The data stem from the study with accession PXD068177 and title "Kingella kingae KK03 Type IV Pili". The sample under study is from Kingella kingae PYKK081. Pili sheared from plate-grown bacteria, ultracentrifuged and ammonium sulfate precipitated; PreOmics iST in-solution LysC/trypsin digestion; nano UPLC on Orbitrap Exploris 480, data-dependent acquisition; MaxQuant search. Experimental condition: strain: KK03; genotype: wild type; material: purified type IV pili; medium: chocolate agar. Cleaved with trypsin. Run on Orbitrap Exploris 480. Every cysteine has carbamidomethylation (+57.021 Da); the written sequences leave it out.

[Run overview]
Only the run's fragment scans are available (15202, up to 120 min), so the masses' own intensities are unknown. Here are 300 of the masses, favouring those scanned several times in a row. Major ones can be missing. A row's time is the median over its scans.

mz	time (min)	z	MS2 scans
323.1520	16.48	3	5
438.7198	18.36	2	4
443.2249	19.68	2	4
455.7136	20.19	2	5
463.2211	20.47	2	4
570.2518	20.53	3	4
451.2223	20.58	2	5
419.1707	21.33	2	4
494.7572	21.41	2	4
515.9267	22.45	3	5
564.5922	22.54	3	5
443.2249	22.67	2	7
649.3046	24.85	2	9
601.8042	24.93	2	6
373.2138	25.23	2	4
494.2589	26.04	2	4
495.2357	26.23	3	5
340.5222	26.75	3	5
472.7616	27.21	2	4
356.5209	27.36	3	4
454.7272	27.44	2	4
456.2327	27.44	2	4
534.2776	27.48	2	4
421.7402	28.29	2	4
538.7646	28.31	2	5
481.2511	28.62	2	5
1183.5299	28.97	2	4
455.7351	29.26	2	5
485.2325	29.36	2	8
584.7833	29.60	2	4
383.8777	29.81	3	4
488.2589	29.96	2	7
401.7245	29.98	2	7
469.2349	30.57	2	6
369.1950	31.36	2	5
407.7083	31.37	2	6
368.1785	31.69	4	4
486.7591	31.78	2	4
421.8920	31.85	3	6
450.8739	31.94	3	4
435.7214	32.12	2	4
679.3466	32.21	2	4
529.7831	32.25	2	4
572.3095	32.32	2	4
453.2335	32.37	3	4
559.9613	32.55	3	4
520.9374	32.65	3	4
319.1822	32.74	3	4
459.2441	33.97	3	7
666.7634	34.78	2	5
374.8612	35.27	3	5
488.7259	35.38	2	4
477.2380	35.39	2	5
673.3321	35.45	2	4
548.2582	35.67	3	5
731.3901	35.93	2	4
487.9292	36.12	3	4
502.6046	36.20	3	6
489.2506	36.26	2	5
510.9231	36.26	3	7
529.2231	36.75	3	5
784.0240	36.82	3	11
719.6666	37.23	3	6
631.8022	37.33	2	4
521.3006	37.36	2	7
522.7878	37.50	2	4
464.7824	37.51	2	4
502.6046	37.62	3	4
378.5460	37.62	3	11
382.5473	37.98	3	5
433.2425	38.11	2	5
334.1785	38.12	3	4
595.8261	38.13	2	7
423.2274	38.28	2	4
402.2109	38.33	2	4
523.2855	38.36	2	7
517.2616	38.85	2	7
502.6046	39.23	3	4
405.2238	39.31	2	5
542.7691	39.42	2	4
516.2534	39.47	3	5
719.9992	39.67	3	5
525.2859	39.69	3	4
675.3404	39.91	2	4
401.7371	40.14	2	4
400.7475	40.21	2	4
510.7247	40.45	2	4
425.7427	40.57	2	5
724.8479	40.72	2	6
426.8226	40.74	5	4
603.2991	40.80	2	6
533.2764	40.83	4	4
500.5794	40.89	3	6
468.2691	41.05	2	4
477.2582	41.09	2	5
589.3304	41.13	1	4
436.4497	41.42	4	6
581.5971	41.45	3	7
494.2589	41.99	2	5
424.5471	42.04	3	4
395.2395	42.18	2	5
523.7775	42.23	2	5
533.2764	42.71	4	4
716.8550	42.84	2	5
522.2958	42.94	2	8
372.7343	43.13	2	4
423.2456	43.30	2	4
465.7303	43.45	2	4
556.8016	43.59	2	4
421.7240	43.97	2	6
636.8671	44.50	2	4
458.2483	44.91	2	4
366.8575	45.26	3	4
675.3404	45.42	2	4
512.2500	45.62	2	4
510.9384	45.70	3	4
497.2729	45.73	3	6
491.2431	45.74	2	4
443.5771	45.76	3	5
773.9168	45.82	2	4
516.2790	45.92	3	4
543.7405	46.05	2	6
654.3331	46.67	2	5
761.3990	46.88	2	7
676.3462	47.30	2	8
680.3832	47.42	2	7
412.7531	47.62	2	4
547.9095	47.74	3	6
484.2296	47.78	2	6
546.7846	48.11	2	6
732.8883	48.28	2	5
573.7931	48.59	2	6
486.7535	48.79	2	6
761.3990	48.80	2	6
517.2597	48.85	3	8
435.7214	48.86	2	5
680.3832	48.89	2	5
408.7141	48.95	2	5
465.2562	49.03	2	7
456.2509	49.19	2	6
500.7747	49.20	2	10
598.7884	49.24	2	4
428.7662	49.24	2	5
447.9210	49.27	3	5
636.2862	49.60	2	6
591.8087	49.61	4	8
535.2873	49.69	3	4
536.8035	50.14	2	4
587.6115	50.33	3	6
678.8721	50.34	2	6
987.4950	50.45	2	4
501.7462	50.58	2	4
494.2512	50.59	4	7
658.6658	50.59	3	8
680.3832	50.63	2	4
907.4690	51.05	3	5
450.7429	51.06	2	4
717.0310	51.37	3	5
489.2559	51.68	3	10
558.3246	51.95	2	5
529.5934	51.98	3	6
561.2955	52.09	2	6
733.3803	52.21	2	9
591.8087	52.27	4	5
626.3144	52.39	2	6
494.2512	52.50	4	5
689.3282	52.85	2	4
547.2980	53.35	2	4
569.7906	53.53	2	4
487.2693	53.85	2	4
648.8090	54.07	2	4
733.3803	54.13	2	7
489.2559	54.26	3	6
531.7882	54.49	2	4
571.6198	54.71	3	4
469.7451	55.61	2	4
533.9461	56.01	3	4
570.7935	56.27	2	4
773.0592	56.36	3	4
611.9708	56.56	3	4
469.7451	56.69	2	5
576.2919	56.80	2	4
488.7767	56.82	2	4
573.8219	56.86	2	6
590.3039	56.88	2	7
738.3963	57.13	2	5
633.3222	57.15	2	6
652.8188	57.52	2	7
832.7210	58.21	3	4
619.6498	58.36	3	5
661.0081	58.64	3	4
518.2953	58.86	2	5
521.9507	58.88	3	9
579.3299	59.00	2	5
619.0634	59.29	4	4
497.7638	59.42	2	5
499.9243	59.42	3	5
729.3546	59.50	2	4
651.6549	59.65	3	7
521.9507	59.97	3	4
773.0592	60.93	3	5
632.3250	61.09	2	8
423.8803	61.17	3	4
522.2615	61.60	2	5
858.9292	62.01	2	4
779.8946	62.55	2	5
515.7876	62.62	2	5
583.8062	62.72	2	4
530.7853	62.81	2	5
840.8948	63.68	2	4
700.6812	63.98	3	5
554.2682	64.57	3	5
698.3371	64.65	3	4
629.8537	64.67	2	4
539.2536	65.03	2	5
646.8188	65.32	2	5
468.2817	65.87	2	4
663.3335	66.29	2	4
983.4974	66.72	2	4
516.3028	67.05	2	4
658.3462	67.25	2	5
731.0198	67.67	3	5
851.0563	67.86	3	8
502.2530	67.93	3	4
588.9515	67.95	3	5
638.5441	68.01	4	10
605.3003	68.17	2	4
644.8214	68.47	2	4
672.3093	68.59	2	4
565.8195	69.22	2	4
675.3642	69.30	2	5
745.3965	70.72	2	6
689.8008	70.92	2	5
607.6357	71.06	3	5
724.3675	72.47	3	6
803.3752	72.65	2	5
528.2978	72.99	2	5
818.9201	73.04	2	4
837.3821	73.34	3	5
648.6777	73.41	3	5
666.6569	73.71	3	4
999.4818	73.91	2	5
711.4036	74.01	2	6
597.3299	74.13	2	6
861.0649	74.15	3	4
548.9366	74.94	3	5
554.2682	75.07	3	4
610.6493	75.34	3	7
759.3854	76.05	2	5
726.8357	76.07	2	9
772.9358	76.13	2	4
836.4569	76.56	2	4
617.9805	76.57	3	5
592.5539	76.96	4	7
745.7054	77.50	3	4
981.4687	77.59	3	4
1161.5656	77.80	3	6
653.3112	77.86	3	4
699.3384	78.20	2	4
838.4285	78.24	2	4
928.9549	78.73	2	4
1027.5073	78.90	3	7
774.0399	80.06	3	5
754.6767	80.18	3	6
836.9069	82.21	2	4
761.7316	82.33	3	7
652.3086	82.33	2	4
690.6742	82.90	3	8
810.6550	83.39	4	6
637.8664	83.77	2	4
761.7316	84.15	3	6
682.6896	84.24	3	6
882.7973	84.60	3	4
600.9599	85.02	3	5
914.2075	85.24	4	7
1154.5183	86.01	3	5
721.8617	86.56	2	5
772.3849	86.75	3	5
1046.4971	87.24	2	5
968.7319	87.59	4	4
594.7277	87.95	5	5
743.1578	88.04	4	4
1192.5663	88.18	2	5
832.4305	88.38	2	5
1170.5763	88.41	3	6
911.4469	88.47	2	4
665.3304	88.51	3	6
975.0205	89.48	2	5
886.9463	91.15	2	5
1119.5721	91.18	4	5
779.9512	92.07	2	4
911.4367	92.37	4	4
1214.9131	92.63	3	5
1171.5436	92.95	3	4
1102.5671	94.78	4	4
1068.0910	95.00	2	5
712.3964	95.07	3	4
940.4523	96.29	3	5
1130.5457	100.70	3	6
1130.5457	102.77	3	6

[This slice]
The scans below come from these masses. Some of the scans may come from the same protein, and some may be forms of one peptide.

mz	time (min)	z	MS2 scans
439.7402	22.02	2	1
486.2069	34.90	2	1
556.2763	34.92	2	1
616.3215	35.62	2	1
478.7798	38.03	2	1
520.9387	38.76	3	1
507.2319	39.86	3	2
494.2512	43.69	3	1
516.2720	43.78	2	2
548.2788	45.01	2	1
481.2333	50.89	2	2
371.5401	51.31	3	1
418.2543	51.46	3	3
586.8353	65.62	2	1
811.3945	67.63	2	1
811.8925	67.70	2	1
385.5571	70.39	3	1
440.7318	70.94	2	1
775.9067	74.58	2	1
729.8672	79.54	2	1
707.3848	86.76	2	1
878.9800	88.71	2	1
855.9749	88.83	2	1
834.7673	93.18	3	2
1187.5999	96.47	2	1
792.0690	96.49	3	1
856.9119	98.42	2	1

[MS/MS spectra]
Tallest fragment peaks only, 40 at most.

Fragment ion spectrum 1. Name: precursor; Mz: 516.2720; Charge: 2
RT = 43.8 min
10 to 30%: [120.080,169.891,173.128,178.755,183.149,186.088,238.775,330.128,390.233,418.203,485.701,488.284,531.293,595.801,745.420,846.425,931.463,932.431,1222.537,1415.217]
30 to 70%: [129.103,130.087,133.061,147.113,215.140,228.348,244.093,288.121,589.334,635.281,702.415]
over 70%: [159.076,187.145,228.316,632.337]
Matched peaks: 147.113 y1, 159.076 b2, 288.121 b3, 129.103 y1-H2O, 130.087 y1-NH3
Call: SAEEAINVAK (0.35)

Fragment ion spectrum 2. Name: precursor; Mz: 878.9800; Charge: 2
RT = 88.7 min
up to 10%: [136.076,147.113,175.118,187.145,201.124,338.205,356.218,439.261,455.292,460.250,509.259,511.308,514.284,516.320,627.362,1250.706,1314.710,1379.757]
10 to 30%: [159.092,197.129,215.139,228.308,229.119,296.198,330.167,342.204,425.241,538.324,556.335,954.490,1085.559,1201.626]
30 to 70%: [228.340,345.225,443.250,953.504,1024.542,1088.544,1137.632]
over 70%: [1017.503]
Matched peaks: nothing assigned
Call: not identified

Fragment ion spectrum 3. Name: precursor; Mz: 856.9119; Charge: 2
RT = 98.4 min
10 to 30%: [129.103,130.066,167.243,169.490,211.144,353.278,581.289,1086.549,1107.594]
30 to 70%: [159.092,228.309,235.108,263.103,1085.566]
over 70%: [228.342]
Matched peaks: 581.289 y5, 1107.594 y10, 263.103 b2, 129.103 y1-H2O, 235.108 a2, 159.092 immonium W
Call: DFLDDWGLGLGDVYK (0.60)

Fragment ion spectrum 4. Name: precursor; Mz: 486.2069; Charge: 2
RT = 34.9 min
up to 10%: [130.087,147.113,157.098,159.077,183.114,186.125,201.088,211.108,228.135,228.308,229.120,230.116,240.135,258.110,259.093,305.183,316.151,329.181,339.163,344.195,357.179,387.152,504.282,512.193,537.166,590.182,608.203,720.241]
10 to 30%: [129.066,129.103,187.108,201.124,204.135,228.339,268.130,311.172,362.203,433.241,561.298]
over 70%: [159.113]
Matched peaks: nothing assigned
Call: not identified

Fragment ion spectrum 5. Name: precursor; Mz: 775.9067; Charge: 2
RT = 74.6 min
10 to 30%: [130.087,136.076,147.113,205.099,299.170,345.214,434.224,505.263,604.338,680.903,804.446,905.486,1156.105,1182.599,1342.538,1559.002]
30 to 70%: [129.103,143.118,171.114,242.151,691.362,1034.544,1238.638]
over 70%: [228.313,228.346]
Matched peaks: 147.113 y1, 434.224 y4, 505.263 y5, 604.338 y6, 691.362 y7, 804.446 y8, 905.486 y9, 1034.544 y10, 1238.638 y12, 171.114 b2, 242.151 b3, 129.103 y1-H2O, 130.087 y1-NH3, 143.118 a2, 205.099 int. GF, 299.170 int. VAAG
Call: AVAAGFETLSVADATK (0.99)

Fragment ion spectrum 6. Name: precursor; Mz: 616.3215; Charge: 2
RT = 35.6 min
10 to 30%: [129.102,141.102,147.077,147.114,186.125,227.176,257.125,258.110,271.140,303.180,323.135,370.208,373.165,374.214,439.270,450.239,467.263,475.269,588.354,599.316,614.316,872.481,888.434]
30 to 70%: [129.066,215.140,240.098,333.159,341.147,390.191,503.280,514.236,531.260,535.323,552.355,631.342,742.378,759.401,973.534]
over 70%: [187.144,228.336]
Matched peaks: 147.114 y1, 390.191 y3, 503.280 y4, 631.342 y5, 759.401 y6, 872.481 y7, 973.534 y8, 258.110 b2, 129.102 y1-H2O, 373.165 y3-NH3, 614.316 y5-NH3, 742.378 y6-NH3, 240.098 b2-H2O, 341.147 b3-H2O, 370.208 int. LQQ
Call: EQTLQQINEK with an M+1 precursor (0.99)

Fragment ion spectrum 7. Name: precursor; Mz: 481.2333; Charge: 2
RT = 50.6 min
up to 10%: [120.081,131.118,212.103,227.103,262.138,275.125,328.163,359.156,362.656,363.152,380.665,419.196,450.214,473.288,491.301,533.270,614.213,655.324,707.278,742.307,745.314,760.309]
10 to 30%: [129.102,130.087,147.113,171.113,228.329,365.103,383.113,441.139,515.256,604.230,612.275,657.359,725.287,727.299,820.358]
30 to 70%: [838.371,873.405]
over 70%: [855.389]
Matched peaks: nothing assigned
Call: unidentified

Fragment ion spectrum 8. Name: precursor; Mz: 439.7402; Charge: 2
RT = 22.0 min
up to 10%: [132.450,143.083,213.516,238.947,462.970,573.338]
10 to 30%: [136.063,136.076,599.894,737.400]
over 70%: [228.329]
Matched peaks: 573.338 y5, 143.083 b2, 136.076 immonium Y
Call: AAYAQQVK (0.60)

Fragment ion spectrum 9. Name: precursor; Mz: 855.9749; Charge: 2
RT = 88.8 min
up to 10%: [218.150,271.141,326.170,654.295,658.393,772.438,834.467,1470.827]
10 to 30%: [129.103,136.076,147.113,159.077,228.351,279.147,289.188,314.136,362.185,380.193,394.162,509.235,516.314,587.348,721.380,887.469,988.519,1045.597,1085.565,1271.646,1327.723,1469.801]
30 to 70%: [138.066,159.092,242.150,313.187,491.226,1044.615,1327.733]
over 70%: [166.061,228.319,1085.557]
Matched peaks: 147.113 y1, 721.380 y7, 834.467 y8, 1044.615 y10, 1327.723 y13, 1469.801 y15, 242.150 b2, 313.187 b3, 129.103 y1-H2O
Call: IQAAPADPILGLGEAFK (0.90)

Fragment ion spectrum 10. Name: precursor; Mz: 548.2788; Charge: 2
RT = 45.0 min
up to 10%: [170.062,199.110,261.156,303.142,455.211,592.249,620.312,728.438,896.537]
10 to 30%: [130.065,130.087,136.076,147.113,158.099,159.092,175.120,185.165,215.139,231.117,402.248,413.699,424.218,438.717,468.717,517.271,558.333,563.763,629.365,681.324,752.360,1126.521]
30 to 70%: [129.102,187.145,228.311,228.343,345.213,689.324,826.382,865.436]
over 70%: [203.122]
Matched peaks: 147.113 y1, 261.156 y2, 424.218 y3, 681.324 y5, 752.360 y6, 865.436 y7, 231.117 b2, 129.102 y1-H2O, 130.087 y1-NH3, 203.122 a2, 136.076 immonium Y
Call: MVLAEQYNK (0.99)

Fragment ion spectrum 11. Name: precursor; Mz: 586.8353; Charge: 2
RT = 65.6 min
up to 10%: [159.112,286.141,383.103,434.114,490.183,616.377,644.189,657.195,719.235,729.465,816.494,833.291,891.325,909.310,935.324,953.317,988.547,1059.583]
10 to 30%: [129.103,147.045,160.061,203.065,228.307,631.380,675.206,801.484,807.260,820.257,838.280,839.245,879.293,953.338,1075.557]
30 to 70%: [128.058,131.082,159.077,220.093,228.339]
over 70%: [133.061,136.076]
Matched peaks: 616.377 y5, 729.465 y6, 816.494 y7, 1059.583 y10, 286.141 b3
Call: LGDASLIQTVR (0.90)

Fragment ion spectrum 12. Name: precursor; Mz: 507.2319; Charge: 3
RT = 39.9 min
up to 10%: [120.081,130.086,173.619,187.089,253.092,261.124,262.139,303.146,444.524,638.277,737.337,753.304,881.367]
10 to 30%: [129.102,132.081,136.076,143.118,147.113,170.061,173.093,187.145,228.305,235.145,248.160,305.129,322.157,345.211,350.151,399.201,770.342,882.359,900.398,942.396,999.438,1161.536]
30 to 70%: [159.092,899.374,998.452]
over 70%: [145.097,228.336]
Matched peaks: 147.113 y1, 262.139 y2, 399.201 y3, 770.342 y6, 899.374 y7, 998.452 y8, 1161.536 y9, 173.093 b2, 129.102 y1-H2O, 130.086 y1-NH3, 881.367 y7-H2O, 882.359 y7-NH3, 145.097 a2, 253.092 int. HD, 322.157 int. WY-CO, 350.151 int. WY, 136.076 immonium Y, 159.092 immonium W
Call: TAWYVENEQHDK (0.99)

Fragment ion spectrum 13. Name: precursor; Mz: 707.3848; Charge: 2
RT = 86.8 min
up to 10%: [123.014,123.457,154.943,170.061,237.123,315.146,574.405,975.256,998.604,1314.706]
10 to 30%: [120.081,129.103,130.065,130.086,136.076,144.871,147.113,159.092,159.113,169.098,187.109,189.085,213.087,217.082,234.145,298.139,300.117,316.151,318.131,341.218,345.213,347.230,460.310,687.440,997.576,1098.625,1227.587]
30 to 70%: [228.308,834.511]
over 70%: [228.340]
Matched peaks: 147.113 y1, 234.145 y2, 347.230 y3, 460.310 y4, 687.440 y6, 834.511 y7, 997.576 y8, 1098.625 y9, 1314.706 y11, 187.109 b2, 316.151 b3, 129.103 y1-H2O, 130.086 y1-NH3, 169.098 b2-H2O, 298.139 b3-H2O, 159.113 a2, 217.082 int. SE, 318.131 int. SET, 341.218 int. NLL, 120.081 immonium F, 136.076 immonium Y
Call: VSETYFNLLLSK (0.99)

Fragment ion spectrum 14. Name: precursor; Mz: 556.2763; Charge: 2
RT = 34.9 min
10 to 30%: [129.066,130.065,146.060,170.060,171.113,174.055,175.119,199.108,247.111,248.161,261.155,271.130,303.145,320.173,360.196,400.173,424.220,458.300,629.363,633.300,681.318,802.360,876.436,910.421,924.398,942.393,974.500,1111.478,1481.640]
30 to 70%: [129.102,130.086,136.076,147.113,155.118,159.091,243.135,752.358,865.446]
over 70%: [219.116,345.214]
Compared with scan 10, this peptide measures about 15.99 Da heavier. Shared peaks include scan 10's y1, y2, y3, y5, y6 and y7. Moved by the same mass: that scan's b2 to 247.111.
Matched peaks: 147.113 y1, 261.155 y2, 424.220 y3, 681.318 y5, 752.358 y6, 865.446 y7, 247.111 b2, 360.196 b3, 129.102 y1-H2O, 130.086 y1-NH3, 219.116 a2, 136.076 immonium Y
Call: M(ox)VLAEQYNK (0.99)

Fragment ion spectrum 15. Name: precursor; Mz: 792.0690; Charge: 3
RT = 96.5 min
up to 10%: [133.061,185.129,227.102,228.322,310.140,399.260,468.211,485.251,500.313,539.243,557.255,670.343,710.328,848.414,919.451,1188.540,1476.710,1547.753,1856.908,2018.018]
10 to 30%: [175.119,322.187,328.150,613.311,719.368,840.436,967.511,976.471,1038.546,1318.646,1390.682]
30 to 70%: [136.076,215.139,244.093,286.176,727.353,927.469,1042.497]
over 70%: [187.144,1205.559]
Matched peaks: 175.119 y1, 322.187 y2, 485.251 y3, 613.311 y4, 727.353 y5, 840.436 y6, 927.469 y7, 1042.497 y8, 1205.559 y9, 1318.646 y10, 1476.710 y12, 1547.753 y13, 215.139 b2, 286.176 b3, 399.260 b4, 500.313 b5, 710.328 y5-NH3, 1188.540 y9-NH3, 967.511 b10-H2O, 1038.546 b11-H2O, 187.144 a2, 185.129 int. IA, 227.102 int. PE, 310.140 int. TPE-H2O, 328.150 int. TPE, 557.255 int. PETASA, 136.076 immonium Y
Call: TIAITPETASAIYDSINQYFR (0.99)

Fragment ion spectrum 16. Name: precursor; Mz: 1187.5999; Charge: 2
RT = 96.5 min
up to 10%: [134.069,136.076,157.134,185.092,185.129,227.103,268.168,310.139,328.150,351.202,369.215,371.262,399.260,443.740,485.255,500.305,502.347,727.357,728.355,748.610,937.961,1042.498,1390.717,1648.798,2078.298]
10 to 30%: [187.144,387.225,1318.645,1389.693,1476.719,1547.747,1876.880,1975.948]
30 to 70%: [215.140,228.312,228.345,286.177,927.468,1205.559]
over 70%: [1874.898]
Same neutral mass as scan 15, in a different charge state and at about the same time. The peaks in common include scan 15's y3, y5, y7, y8, y9, y10, y12 and y13.
Matched peaks: 485.255 y3, 727.357 y5, 927.468 y7, 1042.498 y8, 1205.559 y9, 1318.645 y10, 1389.693 y11, 1476.719 y12, 1547.747 y13, 1648.798 y14, 1874.898 y16, 937.961 y16^2, 1975.948 y17, 215.140 b2, 286.177 b3, 399.260 b4, 500.305 b5, 268.168 b3-H2O, 187.144 a2, 157.134 int. IA-CO, 185.129 int. IA, 227.103 int. PE, 310.139 int. TPE-H2O, 328.150 int. TPE, 136.076 immonium Y
Call: TIAITPETASAIYDSINQYFR (0.99)

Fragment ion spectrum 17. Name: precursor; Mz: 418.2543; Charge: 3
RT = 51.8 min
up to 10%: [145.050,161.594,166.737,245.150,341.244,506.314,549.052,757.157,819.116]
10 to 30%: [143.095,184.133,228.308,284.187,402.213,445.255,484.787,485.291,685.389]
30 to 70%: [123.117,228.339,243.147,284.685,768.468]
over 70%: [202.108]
Matched peaks: 768.468 y7, 485.291 b4, 243.147 b4^2
Call: VRQTPLVNGIR (0.60)

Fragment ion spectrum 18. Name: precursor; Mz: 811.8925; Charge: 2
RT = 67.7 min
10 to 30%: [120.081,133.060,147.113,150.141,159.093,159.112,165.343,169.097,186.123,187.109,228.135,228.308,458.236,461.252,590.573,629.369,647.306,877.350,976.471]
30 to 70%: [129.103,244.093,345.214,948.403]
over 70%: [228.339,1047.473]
Matched peaks: 461.252 y4, 647.306 y6, 877.350 y8, 948.403 y9, 1047.473 y10, 228.135 b3, 458.236 b5-H2O, 129.103 a2, 120.081 immonium F
Call: VGAFTVVADDADTANR with an M+1 precursor (0.85)

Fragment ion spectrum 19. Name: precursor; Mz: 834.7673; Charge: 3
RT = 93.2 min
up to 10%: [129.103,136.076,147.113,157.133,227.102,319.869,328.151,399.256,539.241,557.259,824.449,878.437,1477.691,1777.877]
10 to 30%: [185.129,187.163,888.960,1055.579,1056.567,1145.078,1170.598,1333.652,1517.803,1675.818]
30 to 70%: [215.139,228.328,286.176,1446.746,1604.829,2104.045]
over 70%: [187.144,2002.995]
Relative to scan 16, the neutral mass is about 128.09 Da heavier. Shared peaks include scan 16's b2, b3 and b4. Shifted by that mass: that scan's y7 to 1055.579 (y8 here), y8 to 1170.598 (y9 here), y9 to 1333.652 (y10 here), y10 to 1446.746 (y11 here), y11 to 1517.803 (y12 here).
Matched peaks: 147.113 y1, 1055.579 y8, 1170.598 y9, 1333.652 y10, 1446.746 y11, 1517.803 y12, 1604.829 y13, 1675.818 y14, 888.960 y15^2, 2002.995 y17, 2104.045 y18, 215.139 b2, 286.176 b3, 399.256 b4, 1056.567 b11, 129.103 y1-H2O, 187.144 a2, 157.133 int. IA-CO, 185.129 int. IA, 227.102 int. PE, 328.151 int. TPE, 557.259 int. PETASA, 136.076 immonium Y
Call: TIAITPETASAIYDSINQYFRK (0.99)

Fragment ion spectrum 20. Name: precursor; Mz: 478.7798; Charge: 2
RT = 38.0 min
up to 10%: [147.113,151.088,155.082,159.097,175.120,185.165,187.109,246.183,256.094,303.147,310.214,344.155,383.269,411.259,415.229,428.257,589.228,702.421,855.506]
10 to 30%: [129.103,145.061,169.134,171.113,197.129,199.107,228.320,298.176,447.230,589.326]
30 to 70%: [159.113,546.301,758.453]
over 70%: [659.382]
Matched peaks: 175.120 y1, 447.230 y4, 546.301 y5, 659.382 y6, 758.453 y7, 855.506 y8, 428.257 y8^2, 199.107 b2, 298.176 b3, 411.259 b4, 171.113 a2, 159.113 int. VS-CO, 169.134 int. PV-CO, 187.109 int. VS, 197.129 int. PV, 310.214 int. PVL
Call: TPVLVSNAR (0.99)

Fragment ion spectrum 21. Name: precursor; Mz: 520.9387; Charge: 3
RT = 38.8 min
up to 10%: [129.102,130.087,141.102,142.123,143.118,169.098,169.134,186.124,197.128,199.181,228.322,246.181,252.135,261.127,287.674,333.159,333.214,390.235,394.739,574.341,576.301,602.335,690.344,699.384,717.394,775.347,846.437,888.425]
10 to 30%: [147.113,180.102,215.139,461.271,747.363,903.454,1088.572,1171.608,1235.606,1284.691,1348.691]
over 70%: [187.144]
Matched peaks: nothing assigned
Call: unknown

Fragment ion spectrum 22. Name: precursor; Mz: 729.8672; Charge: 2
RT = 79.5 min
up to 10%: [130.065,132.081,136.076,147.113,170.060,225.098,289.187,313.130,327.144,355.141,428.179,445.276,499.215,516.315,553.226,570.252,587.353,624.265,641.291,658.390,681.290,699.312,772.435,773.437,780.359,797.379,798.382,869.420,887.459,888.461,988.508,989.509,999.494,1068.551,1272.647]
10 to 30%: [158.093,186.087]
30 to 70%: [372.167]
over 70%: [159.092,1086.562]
Matched peaks: nothing assigned
Call: no peptide assigned

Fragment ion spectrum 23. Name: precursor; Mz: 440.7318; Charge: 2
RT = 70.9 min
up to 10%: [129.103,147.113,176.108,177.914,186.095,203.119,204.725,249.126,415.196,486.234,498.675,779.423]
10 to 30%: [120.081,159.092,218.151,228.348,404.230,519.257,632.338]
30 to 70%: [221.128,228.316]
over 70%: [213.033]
Matched peaks: 147.113 y1, 218.151 y2, 404.230 y3, 519.257 y4, 632.338 y5, 779.423 y6, 249.126 b2, 129.103 y1-H2O, 221.128 a2, 415.196 int. IDW, 486.234 int. IDWA, 120.081 immonium F, 159.092 immonium W
Call: TFIDWAK (0.99)

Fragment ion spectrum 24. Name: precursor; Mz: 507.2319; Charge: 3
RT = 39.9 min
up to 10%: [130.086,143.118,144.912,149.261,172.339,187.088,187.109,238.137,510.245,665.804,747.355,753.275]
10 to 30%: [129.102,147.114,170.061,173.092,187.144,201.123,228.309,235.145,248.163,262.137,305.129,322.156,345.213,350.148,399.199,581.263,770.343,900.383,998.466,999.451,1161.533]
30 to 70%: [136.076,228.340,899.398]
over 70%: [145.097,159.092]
Same precursor as scan 12 and at about the same time. The peaks in common include that scan's b2, y1, y2, y3, y6, y8 and y9.
Matched peaks: 147.114 y1, 262.137 y2, 399.199 y3, 770.343 y6, 899.398 y7, 998.466 y8, 1161.533 y9, 581.263 y9^2, 173.092 b2, 129.102 y1-H2O, 130.086 y1-NH3, 145.097 a2, 136.076 immonium Y, 159.092 immonium W
Call: TAWYVENEQHDK (0.99)

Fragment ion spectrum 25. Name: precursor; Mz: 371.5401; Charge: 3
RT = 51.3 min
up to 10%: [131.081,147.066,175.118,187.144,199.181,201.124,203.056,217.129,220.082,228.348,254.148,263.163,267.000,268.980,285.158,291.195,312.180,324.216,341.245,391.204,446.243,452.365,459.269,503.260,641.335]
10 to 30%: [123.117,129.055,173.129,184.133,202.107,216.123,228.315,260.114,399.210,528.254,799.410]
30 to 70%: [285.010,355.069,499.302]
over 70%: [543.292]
Matched peaks: 175.118 y1, 312.180 y2, 399.210 y3, 528.254 y4, 641.335 y5, 799.410 y7, 201.124 b2, 391.204 y7-H2O^2, 173.129 a2
Call: SLIGTIESHR (0.99)

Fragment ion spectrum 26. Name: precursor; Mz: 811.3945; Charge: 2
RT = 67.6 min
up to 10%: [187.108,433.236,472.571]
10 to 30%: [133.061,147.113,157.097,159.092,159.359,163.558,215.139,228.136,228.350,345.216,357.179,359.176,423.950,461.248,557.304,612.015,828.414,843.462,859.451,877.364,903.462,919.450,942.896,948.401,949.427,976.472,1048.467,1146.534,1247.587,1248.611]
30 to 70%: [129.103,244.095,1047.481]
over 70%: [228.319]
Matched peaks: 461.248 y4, 877.364 y8, 948.401 y9, 1047.481 y10, 1146.534 y11, 1247.587 y12, 157.097 b2, 228.136 b3, 557.304 b6-H2O, 129.103 a2
Call: VGAFTVVADDADTANR (0.99)

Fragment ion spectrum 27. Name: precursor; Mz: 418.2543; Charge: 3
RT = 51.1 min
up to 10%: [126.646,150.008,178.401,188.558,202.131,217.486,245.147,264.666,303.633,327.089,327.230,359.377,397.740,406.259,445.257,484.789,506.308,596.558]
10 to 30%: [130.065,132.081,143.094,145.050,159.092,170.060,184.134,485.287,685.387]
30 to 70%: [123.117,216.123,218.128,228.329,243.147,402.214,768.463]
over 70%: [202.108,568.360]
Matched peaks: 768.463 y7, 485.287 b4, 243.147 b4^2, 397.740 b7^2
Call: VRQTPLVNGIR (0.60)

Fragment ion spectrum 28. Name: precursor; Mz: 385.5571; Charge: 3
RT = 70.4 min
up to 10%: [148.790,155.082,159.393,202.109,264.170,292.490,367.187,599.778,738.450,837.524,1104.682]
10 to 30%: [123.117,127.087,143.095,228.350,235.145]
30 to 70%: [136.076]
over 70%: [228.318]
Matched peaks: 738.450 y6, 837.524 y7, 155.082 b2, 127.087 a2, 136.076 immonium Y
Call: GPYVDLHLLK (0.90)

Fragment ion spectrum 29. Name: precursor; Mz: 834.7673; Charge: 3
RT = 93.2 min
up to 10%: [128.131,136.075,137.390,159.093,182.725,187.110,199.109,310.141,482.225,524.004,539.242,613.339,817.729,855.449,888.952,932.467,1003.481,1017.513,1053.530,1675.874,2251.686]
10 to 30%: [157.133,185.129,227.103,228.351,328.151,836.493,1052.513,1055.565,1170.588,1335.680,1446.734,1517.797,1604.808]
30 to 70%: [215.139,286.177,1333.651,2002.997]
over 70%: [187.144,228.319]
The same precursor as scan 19 and at about the same time. Recurring here: scan 19's y8, y9, y10, y11, y12, y13, y15^2 and y17.
Matched peaks: 613.339 y4, 855.449 y6, 1055.565 y8, 1170.588 y9, 1333.651 y10, 1446.734 y11, 1517.797 y12, 1604.808 y13, 1675.874 y14, 888.952 y15^2, 2002.997 y17, 1052.513 y18^2, 215.139 b2, 286.177 b3, 187.144 a2, 157.133 int. IA-CO, 185.129 int. IA, 199.109 int. TP, 227.103 int. PE, 310.141 int. TPE-H2O, 328.151 int. TPE, 136.075 immonium Y
Call: TIAITPETASAIYDSINQYFRK (0.99)

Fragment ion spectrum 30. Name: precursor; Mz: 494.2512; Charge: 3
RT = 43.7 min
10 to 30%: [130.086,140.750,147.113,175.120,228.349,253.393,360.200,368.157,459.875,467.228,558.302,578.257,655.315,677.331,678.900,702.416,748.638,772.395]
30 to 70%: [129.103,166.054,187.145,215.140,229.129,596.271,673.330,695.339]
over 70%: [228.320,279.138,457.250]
Matched peaks: 175.120 y1, 360.200 y3, 457.250 y4, 229.129 y4^2, 558.302 y5, 673.330 y6, 368.157 b3, 467.228 b4, 596.271 b5, 695.339 b6, 655.315 y6-H2O, 578.257 b5-H2O, 677.331 b6-H2O
Call: EHTVEVLDTPANR (0.99)

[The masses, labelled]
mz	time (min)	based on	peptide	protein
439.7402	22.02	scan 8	AAYAQQVK (uncertain)	tolC, if the peptide is right
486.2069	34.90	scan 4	no label	-
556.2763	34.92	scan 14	M(ox)VLAEQYNK	Uncharacterized protein (A0AAX2J5V4)
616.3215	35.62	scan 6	EQTLQQINEK with an M+1 precursor	Uncharacterized protein (A0AAX2J5V4)
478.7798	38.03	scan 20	TPVLVSNAR	Uncharacterized protein (A0AAX2J5V4)
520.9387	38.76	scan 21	no label	-
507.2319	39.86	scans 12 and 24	TAWYVENEQHDK	Uncharacterized protein (A0AAX2J5V4)
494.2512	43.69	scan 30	EHTVEVLDTPANR	rpmD
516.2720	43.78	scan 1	SAEEAINVAK (only a guess)	tolC, if the peptide is right
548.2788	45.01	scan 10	MVLAEQYNK	Uncharacterized protein (A0AAX2J5V4)
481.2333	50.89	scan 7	no label	-
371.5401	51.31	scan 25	SLIGTIESHR	rpmD
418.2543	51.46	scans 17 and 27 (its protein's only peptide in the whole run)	VRQTPLVNGIR (uncertain)	recB, if the peptide is right (rests on one peptide)
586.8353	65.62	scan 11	LGDASLIQTVR	ompR
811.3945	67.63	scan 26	VGAFTVVADDADTANR	aspC
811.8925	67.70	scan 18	VGAFTVVADDADTANR with an M+1 precursor	aspC
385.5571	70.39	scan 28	GPYVDLHLLK	rpsS
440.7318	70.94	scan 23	TFIDWAK	Uncharacterized protein (A0AAX2J5V4)
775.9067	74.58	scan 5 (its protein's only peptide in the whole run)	AVAAGFETLSVADATK	ilvC (rests on one peptide)
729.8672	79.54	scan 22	no label	-
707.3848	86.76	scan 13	VSETYFNLLLSK	tolC
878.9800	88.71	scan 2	no label	-
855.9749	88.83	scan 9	IQAAPADPILGLGEAFK	aspC
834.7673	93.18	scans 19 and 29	TIAITPETASAIYDSINQYFRK	Uncharacterized protein (A0AAX2J5V4)
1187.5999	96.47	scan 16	TIAITPETASAIYDSINQYFR	Uncharacterized protein (A0AAX2J5V4)
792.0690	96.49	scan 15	TIAITPETASAIYDSINQYFR	Uncharacterized protein (A0AAX2J5V4)
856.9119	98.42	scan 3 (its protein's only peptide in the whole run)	DFLDDWGLGLGDVYK (uncertain)	Probable TonB-dependent receptor NMB0964 (A0AAX2J4D2), if the peptide is right (rests on one peptide)

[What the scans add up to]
- Scans 6, 10, 12, 14, 15, 16, 19, 20, 23, 24 and 29: 7 peptides of Uncharacterized protein (NCTC10529_01597, A0AAX2J5V4). These scans cover residues 1-9, 85-91, 98-107, 123-143 and 156-177 of its 179 residues.
- Scans 9, 18 and 26: 2 peptides of Aminotransferase (aspC, A0AAX2J2U6). These scans cover residues 6-22 and 256-271 of its 397 residues.
- Scans 25 and 30: 2 peptides of Large ribosomal subunit protein uL30 (rpmD, A0AAX2J222). These scans cover residues 14-23 and 35-47 of its 61 residues.